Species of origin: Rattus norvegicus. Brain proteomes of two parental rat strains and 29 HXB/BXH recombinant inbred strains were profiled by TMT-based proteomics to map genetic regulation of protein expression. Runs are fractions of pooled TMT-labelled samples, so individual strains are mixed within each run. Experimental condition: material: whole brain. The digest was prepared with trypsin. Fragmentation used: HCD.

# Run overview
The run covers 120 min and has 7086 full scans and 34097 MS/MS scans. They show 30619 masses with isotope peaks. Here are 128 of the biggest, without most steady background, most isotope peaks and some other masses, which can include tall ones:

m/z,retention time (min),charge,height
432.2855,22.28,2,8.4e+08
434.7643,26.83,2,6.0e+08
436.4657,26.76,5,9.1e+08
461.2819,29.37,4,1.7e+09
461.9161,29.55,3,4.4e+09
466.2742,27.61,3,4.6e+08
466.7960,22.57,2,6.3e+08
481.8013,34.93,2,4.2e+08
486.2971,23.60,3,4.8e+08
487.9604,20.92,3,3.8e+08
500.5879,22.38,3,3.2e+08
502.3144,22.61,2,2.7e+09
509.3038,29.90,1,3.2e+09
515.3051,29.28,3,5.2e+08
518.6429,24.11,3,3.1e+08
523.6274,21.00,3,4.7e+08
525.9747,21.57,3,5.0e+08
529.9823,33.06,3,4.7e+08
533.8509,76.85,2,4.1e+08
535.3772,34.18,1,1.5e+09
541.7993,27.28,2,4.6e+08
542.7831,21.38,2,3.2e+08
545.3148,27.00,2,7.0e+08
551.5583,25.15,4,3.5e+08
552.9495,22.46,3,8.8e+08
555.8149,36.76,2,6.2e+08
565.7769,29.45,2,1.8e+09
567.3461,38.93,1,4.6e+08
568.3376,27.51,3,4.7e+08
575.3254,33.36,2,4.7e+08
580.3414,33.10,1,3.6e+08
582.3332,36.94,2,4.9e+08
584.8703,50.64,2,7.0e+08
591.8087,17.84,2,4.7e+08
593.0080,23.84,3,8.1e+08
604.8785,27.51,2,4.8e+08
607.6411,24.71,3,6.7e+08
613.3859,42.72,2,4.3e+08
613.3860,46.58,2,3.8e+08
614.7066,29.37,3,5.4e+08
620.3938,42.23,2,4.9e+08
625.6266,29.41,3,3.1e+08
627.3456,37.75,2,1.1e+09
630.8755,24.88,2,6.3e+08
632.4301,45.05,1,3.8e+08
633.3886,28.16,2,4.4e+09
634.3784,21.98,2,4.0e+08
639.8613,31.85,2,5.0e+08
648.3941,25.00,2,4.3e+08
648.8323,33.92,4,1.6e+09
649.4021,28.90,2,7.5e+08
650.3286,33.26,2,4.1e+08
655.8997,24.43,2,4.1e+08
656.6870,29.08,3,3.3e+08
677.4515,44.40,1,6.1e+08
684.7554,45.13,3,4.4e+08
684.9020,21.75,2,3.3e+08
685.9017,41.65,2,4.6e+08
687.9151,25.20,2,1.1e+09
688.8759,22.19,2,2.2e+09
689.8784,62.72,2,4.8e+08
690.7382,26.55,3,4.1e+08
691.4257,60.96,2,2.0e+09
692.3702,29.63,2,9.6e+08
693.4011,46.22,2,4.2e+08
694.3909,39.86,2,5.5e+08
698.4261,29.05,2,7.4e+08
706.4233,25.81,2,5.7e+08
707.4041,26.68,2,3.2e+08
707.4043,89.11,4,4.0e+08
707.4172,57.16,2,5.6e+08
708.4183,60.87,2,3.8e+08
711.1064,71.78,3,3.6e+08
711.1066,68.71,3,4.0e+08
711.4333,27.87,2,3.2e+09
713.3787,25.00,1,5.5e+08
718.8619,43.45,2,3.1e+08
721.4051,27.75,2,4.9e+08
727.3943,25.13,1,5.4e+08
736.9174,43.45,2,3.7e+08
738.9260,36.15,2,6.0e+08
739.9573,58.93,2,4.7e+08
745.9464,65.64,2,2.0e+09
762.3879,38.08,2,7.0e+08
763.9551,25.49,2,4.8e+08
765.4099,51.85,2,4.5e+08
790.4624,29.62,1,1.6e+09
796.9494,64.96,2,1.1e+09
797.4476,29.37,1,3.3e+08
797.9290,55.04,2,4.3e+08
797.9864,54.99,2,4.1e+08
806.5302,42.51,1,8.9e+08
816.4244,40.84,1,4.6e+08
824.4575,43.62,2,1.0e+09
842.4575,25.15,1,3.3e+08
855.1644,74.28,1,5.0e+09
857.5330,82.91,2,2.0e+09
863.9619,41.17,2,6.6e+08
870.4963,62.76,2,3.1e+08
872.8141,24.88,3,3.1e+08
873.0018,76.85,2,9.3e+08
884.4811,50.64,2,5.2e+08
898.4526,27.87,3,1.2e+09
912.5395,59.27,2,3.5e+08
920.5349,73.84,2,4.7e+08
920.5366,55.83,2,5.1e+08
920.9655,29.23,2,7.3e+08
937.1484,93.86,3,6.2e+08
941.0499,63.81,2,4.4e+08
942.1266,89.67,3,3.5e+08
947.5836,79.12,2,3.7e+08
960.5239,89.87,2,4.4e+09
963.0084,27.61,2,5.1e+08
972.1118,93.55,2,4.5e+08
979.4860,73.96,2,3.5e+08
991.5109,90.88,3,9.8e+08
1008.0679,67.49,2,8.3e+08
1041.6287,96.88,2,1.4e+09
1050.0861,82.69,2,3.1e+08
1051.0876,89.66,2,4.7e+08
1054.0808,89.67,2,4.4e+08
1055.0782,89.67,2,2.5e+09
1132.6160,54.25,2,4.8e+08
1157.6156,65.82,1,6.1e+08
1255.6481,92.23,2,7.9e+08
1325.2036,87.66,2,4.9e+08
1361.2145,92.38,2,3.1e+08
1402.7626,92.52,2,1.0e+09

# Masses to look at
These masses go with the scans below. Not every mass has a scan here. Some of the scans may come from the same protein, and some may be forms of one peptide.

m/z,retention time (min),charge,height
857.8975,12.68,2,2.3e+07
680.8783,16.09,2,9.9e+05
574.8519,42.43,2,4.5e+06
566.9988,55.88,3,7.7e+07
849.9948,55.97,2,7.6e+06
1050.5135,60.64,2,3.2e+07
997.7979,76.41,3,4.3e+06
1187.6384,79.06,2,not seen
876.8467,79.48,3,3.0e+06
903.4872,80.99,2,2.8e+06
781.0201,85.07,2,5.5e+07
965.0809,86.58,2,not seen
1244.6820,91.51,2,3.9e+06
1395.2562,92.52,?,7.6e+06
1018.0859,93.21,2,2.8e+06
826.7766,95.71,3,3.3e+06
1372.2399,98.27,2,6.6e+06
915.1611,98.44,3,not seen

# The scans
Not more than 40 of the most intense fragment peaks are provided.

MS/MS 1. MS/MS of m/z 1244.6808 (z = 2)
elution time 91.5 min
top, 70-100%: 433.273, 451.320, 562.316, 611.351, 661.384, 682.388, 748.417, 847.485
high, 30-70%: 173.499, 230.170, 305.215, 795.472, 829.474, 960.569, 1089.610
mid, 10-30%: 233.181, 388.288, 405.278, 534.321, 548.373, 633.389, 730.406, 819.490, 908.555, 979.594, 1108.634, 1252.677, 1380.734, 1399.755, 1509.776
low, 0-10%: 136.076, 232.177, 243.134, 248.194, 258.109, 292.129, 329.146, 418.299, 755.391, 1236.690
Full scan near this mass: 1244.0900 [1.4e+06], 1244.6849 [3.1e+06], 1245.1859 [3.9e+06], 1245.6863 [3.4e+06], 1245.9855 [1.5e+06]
Candidates, best first:
#1 [+304.2071]-QEVSVIEYQEAILAC[+57.0215]K[+304.2071] (prob. 99%)
Ion assignments:
| m/z | ion |
|---|---|
| 562.316 | b2 |
| 611.351 | y2 |
| 661.384 | b3 |
| 451.320 | y1 |
| 748.417 | b4 |
| 682.388 | y3 |
| 847.485 | b5 |
| 433.273 | b1 |
| 795.472 | y4 |
| 960.569 | b6 |
| 1089.610 | b7 |
| 305.215 | intact tag |
| 829.474 | b5-H2O |
| 908.555 | y5 |
| 730.406 | b4-H2O |
| 633.389 | a3 |
| 979.594 | y6 |
| 819.490 | a5 |
| 534.321 | a2 |
| 1252.677 | b8 |
| 405.278 | a1 |
| 1509.776 | b10 |
| 1108.634 | y7 |
| 1399.755 | y9 |
| 1380.734 | b9 |
| 329.146 | int QEA |
| 243.134 | int IE |
| 292.129 | int YQ |
| 1236.690 | y8 |
| 136.076 | imm Y |
| 258.109 | int QE |

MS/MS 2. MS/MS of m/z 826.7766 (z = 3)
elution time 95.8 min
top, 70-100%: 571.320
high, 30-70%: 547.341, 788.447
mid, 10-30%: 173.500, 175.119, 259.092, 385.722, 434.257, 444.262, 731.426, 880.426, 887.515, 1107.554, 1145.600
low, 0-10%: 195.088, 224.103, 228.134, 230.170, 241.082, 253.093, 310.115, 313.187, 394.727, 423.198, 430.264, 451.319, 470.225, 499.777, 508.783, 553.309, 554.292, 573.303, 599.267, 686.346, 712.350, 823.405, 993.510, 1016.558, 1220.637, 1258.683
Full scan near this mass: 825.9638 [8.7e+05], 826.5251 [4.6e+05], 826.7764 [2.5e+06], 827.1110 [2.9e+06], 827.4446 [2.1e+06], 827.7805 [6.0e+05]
Candidates, best first:
#1 [+304.2071]-ELPSGVEELLNLGHDPLADR (prob. 99%)
Ion assignments:
| m/z | ion |
|---|---|
| 571.320 | y5 |
| 547.341 | b2 |
| 788.447 | b5 |
| 175.119 | y1 |
| 434.257 | b1 |
| 880.426 | y8 |
| 887.515 | b6 |
| 1145.600 | b8 |
| 1107.554 | y10 |
| 259.092 | int EE |
| 731.426 | b4 |
| 1016.558 | b7 |
| 686.346 | y6 |
| 253.093 | int HD |
| 823.405 | y7 |
| 1220.637 | y11 |
| 993.510 | y9 |
| 241.082 | int EE-H2O |
| 470.225 | int PSGVE |
| 310.115 | int GHD |
| 599.267 | int PSGVEE |
| 1258.683 | b9 |
| 195.088 | int GH |
| 554.292 | y5-NH3 |
| 228.134 | int LN |
| 553.309 | y5-H2O |
| 423.198 | int LGHD |

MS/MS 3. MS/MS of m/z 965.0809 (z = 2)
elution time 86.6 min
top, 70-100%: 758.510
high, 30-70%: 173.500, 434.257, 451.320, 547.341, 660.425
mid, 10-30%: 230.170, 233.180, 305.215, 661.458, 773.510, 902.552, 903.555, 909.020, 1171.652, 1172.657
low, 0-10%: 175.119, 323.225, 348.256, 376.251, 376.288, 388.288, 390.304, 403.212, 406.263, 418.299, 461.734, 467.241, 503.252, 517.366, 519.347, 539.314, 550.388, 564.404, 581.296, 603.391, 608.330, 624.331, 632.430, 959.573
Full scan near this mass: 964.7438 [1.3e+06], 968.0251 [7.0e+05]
Candidates, best first:
#1 [+304.2071]-ELILEGPDPPLK[+304.2071] (prob. 99%)
Ion assignments:
| m/z | ion |
|---|---|
| 758.510 | y4 |
| 451.320 | y1 |
| 660.425 | b3 |
| 434.257 | b1 |
| 547.341 | b2 |
| 305.215 | intact tag |
| 661.458 | y3 |
| 773.510 | b4 |
| 903.555 | b5 M+1 |
| 1171.652 | b8 |
| 902.552 | b5 |
| 406.263 | a1 |
| 959.573 | b6 |
| 564.404 | y2 |
| 519.347 | a2 |
| 632.430 | a3 |

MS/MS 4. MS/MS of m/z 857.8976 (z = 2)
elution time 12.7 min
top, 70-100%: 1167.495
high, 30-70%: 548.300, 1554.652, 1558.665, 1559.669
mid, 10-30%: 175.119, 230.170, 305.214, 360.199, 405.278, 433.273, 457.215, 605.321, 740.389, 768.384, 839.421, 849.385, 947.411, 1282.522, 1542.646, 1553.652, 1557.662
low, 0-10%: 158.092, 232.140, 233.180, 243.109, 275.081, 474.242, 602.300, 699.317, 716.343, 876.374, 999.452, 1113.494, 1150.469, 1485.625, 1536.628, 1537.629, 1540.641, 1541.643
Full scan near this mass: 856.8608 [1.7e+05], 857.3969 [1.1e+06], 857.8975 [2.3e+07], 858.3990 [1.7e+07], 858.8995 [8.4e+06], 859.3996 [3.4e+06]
Candidates, best first:
#1 [+304.2071]-QDGYAC[+57.0215]NQNQGR (prob. 99%)
Ion assignments:
| m/z | ion |
|---|---|
| 1167.495 | y10 |
| 548.300 | b2 |
| 433.273 | b1 |
| 768.384 | b4 |
| 175.119 | y1 |
| 1282.522 | y11 |
| 839.421 | b5 |
| 947.411 | y8 |
| 849.385 | prec-NH3++ |
| 605.321 | b3 |
| 305.214 | intact tag |
| 405.278 | a1 |
| 740.389 | a4 |
| 360.199 | y3 |
| 457.215 | y4-NH3 |
| 232.140 | y2 |
| 876.374 | y7 |
| 474.242 | y4 |
| 158.092 | y1-NH3 |
| 716.343 | y6 |
| 243.109 | int NQ |
| 602.300 | y5 |
| 999.452 | b6 |
| 699.317 | y6-NH3 |
| 1150.469 | y10-NH3 |
| 275.081 | int C[+57.0215]N |
| 1113.494 | b7 |

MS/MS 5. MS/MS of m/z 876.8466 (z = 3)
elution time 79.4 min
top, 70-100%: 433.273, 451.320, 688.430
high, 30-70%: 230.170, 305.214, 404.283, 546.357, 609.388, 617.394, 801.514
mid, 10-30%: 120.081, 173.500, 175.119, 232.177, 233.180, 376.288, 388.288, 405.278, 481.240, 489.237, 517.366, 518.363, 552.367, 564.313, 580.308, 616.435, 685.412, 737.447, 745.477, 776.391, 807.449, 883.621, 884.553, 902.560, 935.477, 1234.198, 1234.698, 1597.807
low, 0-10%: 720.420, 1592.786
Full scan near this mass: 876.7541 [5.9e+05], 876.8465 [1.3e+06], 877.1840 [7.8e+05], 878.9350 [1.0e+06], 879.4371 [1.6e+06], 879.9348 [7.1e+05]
Candidates, best first:
#1 [+304.2071]-QLAALTLEDEEEVK[+304.2071]K[+304.2071] (prob. 99%)
Ion assignments:
| m/z | ion |
|---|---|
| 433.273 | b1 |
| 451.320 | y1 |
| 688.430 | b4 |
| 305.214 | intact tag |
| 617.394 | b3 |
| 546.357 | b2 |
| 801.514 | b5 |
| 405.278 | a1 |
| 685.412 | y6++ |
| 883.621 | y2 |
| 902.560 | b6 |
| 807.449 | y8++ |
| 884.553 | b6-H2O |
| 518.363 | a2 |

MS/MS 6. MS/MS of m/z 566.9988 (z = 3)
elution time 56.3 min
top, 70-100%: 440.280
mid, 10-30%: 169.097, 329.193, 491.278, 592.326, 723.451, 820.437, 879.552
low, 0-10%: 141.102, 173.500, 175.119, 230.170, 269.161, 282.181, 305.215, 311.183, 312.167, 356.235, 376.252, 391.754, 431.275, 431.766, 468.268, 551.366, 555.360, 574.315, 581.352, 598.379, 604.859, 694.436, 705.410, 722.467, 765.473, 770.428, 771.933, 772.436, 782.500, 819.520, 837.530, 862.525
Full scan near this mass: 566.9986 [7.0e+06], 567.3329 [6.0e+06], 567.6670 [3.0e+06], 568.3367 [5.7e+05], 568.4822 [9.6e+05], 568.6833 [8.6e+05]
Candidates, best first:
#1 [+304.2071]-ADTLDPALLRPGR (prob. 99%)
Ion assignments:
| m/z | ion |
|---|---|
| 440.280 | y8++ |
| 820.437 | b5 |
| 329.193 | y3 |
| 491.278 | b2 |
| 169.097 | int PA |
| 879.552 | y8 |
| 592.326 | b3 |
| 862.525 | y8-NH3 |
| 175.119 | y1 |
| 694.436 | y6-NH3 |
| 141.102 | int PA-CO |
| 765.473 | y7-NH3 |
| 282.181 | int PAL |
| 581.352 | y5-NH3 |
| 431.766 | y8-NH3++ |
| 551.366 | int PALLR |
| 376.252 | b1 |
| 312.167 | y3-NH3 |
| 604.859 | y11++ |
| 468.268 | y4-NH3 |
| 356.235 | y6++ |
| 705.410 | b4 |
| 305.215 | intact tag |
| 391.754 | y7++ |
| 782.500 | y7 |
| 598.379 | y5 |
| 311.183 | y3-H2O |
| 574.315 | b3-H2O |

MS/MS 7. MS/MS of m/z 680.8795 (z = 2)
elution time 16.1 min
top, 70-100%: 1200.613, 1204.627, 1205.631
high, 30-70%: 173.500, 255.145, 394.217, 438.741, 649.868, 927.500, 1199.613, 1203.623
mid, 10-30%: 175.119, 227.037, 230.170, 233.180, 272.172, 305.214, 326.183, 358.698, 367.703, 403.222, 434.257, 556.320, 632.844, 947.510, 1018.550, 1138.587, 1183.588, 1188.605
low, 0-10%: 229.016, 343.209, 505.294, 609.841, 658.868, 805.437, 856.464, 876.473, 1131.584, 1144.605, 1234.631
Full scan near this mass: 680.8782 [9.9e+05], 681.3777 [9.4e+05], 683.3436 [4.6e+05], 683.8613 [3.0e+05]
Candidates, best first:
#1 [+304.2071]-EAQTAAAAAPR (prob. 99%)
Ion assignments:
| m/z | ion |
|---|---|
| 927.500 | y10 |
| 255.145 | y2-NH3 |
| 434.257 | b1 |
| 272.172 | y2 |
| 175.119 | y1 |
| 305.214 | intact tag |
| 326.183 | y3-NH3 |
| 556.320 | y6 |
| 1018.550 | b8 |
| 947.510 | b7 |
| 876.473 | b6 |
| 505.294 | b2 |
| 343.209 | y3 |
| 856.464 | y9 |
| 805.437 | b5 |

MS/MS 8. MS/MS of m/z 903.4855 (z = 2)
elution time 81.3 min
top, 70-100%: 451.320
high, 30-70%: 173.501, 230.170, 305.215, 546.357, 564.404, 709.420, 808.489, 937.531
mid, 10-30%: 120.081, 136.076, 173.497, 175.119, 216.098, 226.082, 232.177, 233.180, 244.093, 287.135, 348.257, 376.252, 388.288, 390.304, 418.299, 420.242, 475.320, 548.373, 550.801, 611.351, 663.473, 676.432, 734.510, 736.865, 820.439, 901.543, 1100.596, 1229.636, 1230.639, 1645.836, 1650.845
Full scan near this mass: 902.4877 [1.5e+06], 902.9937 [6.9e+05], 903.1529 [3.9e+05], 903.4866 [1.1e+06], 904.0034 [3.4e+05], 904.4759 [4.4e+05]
Candidates, best first:
#1 [+304.2071]-DLSAELFDC[+57.0215]K[+304.2071] (prob. 90%)
Ion assignments:
| m/z | ion |
|---|---|
| 451.320 | y1 |
| 305.215 | intact tag |
| 420.242 | b1 |
| 820.439 | b5 |
| 611.351 | y2 |
| 120.081 | imm F |

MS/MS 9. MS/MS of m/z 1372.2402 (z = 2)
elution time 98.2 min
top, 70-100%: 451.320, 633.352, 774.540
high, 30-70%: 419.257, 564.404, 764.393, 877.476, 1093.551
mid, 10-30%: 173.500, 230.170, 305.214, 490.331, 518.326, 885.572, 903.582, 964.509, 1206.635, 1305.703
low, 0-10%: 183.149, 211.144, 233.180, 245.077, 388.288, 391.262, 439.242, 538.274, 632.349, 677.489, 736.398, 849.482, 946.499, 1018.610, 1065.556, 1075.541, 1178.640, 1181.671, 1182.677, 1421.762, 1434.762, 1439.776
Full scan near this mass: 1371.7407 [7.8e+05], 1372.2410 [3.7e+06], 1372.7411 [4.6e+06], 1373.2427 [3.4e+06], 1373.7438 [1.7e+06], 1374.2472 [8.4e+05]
Candidates, best first:
#1 [+304.2071]-NVDMLSELVQEYDEPILK[+304.2071] (prob. 99%)
Ion assignments:
| m/z | ion |
|---|---|
| 451.320 | y1 |
| 633.352 | b3 |
| 774.540 | y4 |
| 564.404 | y2 |
| 419.257 | b1 |
| 764.393 | b4 |
| 1093.551 | b7 |
| 877.476 | b5 |
| 1206.635 | b8 |
| 518.326 | b2 |
| 964.509 | b6 |
| 305.214 | intact tag |
| 885.572 | y5-H2O |
| 903.582 | y5 |
| 490.331 | a2 |
| 1305.703 | b9 |
| 849.482 | a5 |
| 1075.541 | b7-H2O |
| 736.398 | a4 |
| 1018.610 | y6 |
| 1182.677 | y7 M+1 |
| 1181.671 | y7 |
| 391.262 | a1 |
| 183.149 | int PI-CO |
| 677.489 | y3 |
| 1178.640 | a8 |
| 1065.556 | a7 |
| 245.077 | int DE |
| 946.499 | b6-H2O |
| 211.144 | int PI |

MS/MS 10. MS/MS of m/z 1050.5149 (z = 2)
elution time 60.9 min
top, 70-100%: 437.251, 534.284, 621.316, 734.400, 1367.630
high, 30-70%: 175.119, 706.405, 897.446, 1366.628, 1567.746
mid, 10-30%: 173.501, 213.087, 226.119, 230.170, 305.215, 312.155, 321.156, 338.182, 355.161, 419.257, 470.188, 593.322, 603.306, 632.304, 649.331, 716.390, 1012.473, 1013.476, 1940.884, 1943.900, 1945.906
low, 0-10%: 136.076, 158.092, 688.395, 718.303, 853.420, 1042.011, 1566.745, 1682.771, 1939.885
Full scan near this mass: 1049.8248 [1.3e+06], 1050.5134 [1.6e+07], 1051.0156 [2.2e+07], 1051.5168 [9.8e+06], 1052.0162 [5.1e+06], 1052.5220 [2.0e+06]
Candidates, best first:
#1 [+304.2071]-NDSIPQEDFTPDVYR (prob. 99%)
Ion assignments:
| m/z | ion |
|---|---|
| 621.316 | b3 |
| 437.251 | y3 |
| 534.284 | b2 |
| 734.400 | b4 |
| 897.446 | y7 |
| 175.119 | y1 |
| 706.405 | a4 |
| 1366.628 | y11 |
| 419.257 | b1 |
| 649.331 | y5 |
| 470.188 | int PQED |
| 338.182 | y2 |
| 593.322 | a3 |
| 312.155 | int PDV |
| 1013.476 | y8 M+1 |
| 603.306 | b3-H2O |
| 226.119 | int PQ |
| 716.390 | b4-H2O |
| 632.304 | y5-NH3 |
| 321.156 | y2-NH3 |
| 305.215 | intact tag |
| 213.087 | int PD |
| 355.161 | int PQE |
| 1012.473 | y8 |
| 1566.745 | y13 |
| 136.076 | imm Y |
| 158.092 | y1-NH3 |
| 718.303 | int PQEDFT |

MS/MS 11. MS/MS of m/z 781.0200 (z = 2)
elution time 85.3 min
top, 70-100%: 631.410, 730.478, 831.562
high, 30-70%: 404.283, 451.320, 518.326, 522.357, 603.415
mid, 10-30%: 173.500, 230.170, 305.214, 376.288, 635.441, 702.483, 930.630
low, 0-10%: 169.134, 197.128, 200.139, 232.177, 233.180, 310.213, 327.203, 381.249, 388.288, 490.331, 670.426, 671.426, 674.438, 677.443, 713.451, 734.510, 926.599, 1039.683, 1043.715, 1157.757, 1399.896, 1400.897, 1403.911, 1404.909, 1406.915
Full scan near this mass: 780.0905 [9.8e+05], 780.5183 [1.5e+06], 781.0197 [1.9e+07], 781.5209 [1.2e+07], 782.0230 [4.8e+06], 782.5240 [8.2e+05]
Candidates, best first:
#1 [+304.2071]-VNIVPVIAK[+304.2071] (prob. 99%)
Ion assignments:
| m/z | ion |
|---|---|
| 831.562 | y5 |
| 631.410 | b3 |
| 730.478 | b4 |
| 518.326 | b2 |
| 404.283 | b1 |
| 522.357 | y2 |
| 451.320 | y1 |
| 603.415 | a3 |
| 635.441 | y3 |
| 376.288 | a1 |
| 305.214 | intact tag |
| 930.630 | y6 |
| 702.483 | a4 |
| 926.599 | b6 |
| 197.128 | int VP |
| 310.213 | int IVP |
| 169.134 | int VP-CO |
| 1157.757 | y8 |
| 490.331 | a2 |
| 1039.683 | b7 |
| 327.203 | int NIV |
| 734.510 | y4 |
| 713.451 | b4-NH3 |
| 1043.715 | y7 |
| 381.249 | int PVIA |

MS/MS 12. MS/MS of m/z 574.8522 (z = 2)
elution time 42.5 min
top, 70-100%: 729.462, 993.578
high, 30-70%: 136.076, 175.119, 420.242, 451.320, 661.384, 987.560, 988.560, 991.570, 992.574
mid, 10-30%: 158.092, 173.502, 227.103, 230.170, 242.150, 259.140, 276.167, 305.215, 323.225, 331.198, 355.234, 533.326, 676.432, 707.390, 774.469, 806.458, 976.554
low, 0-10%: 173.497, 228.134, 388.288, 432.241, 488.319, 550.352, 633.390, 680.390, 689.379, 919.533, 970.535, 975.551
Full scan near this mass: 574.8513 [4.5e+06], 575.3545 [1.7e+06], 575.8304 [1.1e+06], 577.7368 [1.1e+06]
Candidates, best first:
#1 [+304.2071]-DLQLVTR (prob. 99%)
Ion assignments:
| m/z | ion |
|---|---|
| 729.462 | y6 |
| 175.119 | y1 |
| 661.384 | b3 |
| 420.242 | b1 |
| 774.469 | b4 |
| 305.215 | intact tag |
| 259.140 | y2-NH3 |
| 533.326 | b2 |
| 276.167 | y2 |
| 355.234 | int LQL |
| 158.092 | y1-NH3 |
| 488.319 | y4 |
| 633.390 | a3 |

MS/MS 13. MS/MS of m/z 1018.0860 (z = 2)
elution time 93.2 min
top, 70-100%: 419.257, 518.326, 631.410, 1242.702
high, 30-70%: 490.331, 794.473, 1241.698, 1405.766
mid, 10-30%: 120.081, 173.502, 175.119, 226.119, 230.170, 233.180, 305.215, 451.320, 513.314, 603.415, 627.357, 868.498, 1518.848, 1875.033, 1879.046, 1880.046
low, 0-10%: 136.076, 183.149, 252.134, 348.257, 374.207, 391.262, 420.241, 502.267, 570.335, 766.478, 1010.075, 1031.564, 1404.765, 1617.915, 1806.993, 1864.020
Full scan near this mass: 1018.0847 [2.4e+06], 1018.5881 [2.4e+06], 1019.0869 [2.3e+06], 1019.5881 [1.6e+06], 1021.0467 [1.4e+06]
Candidates, best first:
#1 [+304.2071]-NVLYPLYQLGGPQLR (prob. 99%)
Ion assignments:
| m/z | ion |
|---|---|
| 631.410 | b3 |
| 419.257 | b1 |
| 518.326 | b2 |
| 794.473 | b4 |
| 1241.698 | y11 |
| 490.331 | a2 |
| 175.119 | y1 |
| 305.215 | intact tag |
| 627.357 | y6 |
| 226.119 | int PQ |
| 603.415 | a3 |
| 513.314 | y4 |
| 868.498 | y8 |
| 391.262 | a1 |
| 1031.564 | y9 |
| 136.076 | imm Y |
| 1404.765 | y12 |
| 502.267 | int PLYQ |
| 374.207 | int LYP |
| 570.335 | y5 |
| 766.478 | a4 |

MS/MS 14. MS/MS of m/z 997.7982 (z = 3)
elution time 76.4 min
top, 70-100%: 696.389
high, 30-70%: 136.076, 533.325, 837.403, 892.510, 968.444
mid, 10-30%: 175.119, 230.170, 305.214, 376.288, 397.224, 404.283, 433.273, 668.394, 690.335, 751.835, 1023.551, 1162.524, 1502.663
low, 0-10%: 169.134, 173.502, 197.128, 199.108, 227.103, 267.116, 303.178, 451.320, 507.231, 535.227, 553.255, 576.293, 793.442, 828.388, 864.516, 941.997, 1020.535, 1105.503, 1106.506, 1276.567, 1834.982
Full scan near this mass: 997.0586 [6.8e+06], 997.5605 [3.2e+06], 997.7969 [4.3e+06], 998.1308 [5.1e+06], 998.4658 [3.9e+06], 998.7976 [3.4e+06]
Candidates, best first:
#1 [+304.2071]-VEYPVMYSTDPENGHMFNC[+57.0215]IQR (prob. 99%)
Ion assignments:
| m/z | ion |
|---|---|
| 696.389 | b3 |
| 533.325 | b2 |
| 892.510 | b5 |
| 136.076 | imm Y |
| 837.403 | y6 |
| 968.444 | y7 |
| 404.283 | b1 |
| 1502.663 | y12 |
| 1023.551 | b6 |
| 175.119 | y1 |
| 751.835 | y12++ |
| 668.394 | a3 |
| 376.288 | a1 |
| 690.335 | y5 |
| 1162.524 | y9 |
| 305.214 | intact tag |
| 197.128 | int PV |
| 1276.567 | y10 |
| 1106.506 | y8 M+1 |
| 303.178 | y2 |
| 227.103 | int PE |
| 793.442 | b4 |
| 1105.503 | y8 |
| 576.293 | y4 |
| 864.516 | a5 |
| 169.134 | int PV-CO |
| 553.255 | y8++ |
| 535.227 | int PENGH |
| 199.108 | int PE-CO |

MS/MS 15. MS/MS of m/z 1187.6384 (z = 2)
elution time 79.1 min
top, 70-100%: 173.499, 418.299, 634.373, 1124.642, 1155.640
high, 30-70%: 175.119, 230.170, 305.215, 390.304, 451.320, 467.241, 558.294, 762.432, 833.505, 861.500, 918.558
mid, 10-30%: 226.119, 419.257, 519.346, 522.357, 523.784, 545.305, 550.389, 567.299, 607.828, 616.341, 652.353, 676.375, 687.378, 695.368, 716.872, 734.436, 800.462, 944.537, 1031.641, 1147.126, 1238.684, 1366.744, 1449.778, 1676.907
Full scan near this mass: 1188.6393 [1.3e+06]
Candidates, best first:
#1 [+304.2071]-LTDQVM[+15.9949]QNPQVLAALQER (prob. 99%)
Ion assignments:
| m/z | ion |
|---|---|
| 1124.642 | y10 |
| 634.373 | b3 |
| 1155.640 | prec-CH4SO++ |
| 418.299 | b1 |
| 762.432 | b4 |
| 305.215 | intact tag |
| 861.500 | b5 |
| 175.119 | y1 |
| 833.505 | a5 |
| 390.304 | a1 |
| 1449.778 | y13-CH4SO |
| 1238.684 | y11 |
| 800.462 | y7 |
| 1366.744 | y12 |
| 687.378 | y6 |
| 616.341 | y5 |
| 519.346 | b2 |
| 1676.907 | y15-CH4SO |
| 944.537 | b6-CH4SO |
| 545.305 | y4 |
| 734.436 | a4 |
| 226.119 | int PQ |

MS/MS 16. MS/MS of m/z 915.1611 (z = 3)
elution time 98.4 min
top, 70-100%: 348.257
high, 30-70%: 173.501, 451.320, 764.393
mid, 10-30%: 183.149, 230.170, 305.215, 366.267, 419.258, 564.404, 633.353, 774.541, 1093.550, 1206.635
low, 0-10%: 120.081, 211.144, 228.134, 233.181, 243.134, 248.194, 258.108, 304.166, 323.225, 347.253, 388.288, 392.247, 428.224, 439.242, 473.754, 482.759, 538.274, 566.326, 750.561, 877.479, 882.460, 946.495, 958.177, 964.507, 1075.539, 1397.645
The same neutral mass as scan 9, at another charge and at about the same time. The peaks in common include that scan's b4, b5, b6, b7, b8, y1, y2 and y4.
Candidates, best first:
#1 [+304.2071]-NVDMLSELVQEYDEPILK[+304.2071] (prob. 99%)
Ion assignments:
| m/z | ion |
|---|---|
| 451.320 | y1 |
| 764.393 | b4 |
| 774.541 | y4 |
| 564.404 | y2 |
| 633.353 | b3 |
| 1093.550 | b7 |
| 305.215 | intact tag |
| 419.258 | b1 |
| 1206.635 | b8 |
| 877.479 | b5 |
| 1075.539 | b7-H2O |
| 946.495 | b6-H2O |
| 964.507 | b6 |

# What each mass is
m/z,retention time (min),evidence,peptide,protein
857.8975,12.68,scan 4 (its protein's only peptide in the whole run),[+304.2071]-QDGYAC[+57.0215]NQNQGR,Adam23 (rests on one peptide)
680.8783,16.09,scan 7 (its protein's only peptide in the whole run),[+304.2071]-EAQTAAAAAPR,Sdhb (rests on one peptide)
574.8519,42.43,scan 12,[+304.2071]-DLQLVTR,Pus10
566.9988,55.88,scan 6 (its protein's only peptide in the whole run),[+304.2071]-ADTLDPALLRPGR,Psmc4 (rests on one peptide)
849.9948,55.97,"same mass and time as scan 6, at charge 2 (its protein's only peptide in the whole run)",[+304.2071]-ADTLDPALLRPGR,Psmc4 (rests on one peptide)
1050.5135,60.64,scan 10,[+304.2071]-NDSIPQEDFTPDVYR,Plcb1
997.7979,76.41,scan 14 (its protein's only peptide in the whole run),[+304.2071]-VEYPVMYSTDPENGHMFNC[+57.0215]IQR,Mgst3 (rests on one peptide)
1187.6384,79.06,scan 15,[+304.2071]-LTDQVM[+15.9949]QNPQVLAALQER,Nap1l4
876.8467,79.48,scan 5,[+304.2071]-QLAALTLEDEEEVK[+304.2071]K[+304.2071],Plcb1
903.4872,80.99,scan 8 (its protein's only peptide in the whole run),[+304.2071]-DLSAELFDC[+57.0215]K[+304.2071],Flrt3 (rests on one peptide)
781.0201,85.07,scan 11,[+304.2071]-VNIVPVIAK[+304.2071],Septin2 (or a close relative)
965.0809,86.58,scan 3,[+304.2071]-ELILEGPDPPLK[+304.2071],Pus10
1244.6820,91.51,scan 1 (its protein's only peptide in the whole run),[+304.2071]-QEVSVIEYQEAILAC[+57.0215]K[+304.2071],Jam2 (rests on one peptide)
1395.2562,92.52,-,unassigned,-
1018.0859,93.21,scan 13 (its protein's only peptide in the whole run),[+304.2071]-NVLYPLYQLGGPQLR,Mrpl23 (rests on one peptide)
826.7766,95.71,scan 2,[+304.2071]-ELPSGVEELLNLGHDPLADR,Mvp
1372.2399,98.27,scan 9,[+304.2071]-NVDMLSELVQEYDEPILK[+304.2071],Nap1l4
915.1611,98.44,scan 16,[+304.2071]-NVDMLSELVQEYDEPILK[+304.2071],Nap1l4

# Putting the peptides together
- Scans 3 and 12: 2 peptides of tRNA pseudouridine(55) synthase (Pus10, A0A0G2K0U8). These scans cover residues 58-69 and 390-396 of its 528 residues.
- Scans 5 and 10: 2 peptides of 1-phosphatidylinositol 4,5-bisphosphate phosphodiesterase beta-1 (Plcb1, P10687). These scans cover residues 199-213 and 826-840 of its 1216 residues.
- Scans 9, 15 and 16: 2 peptides of Nucleosome assembly protein 1-like 4 (Nap1l4, Q5U2Z3). These scans cover residues 27-44 and 169-186 of its 386 residues.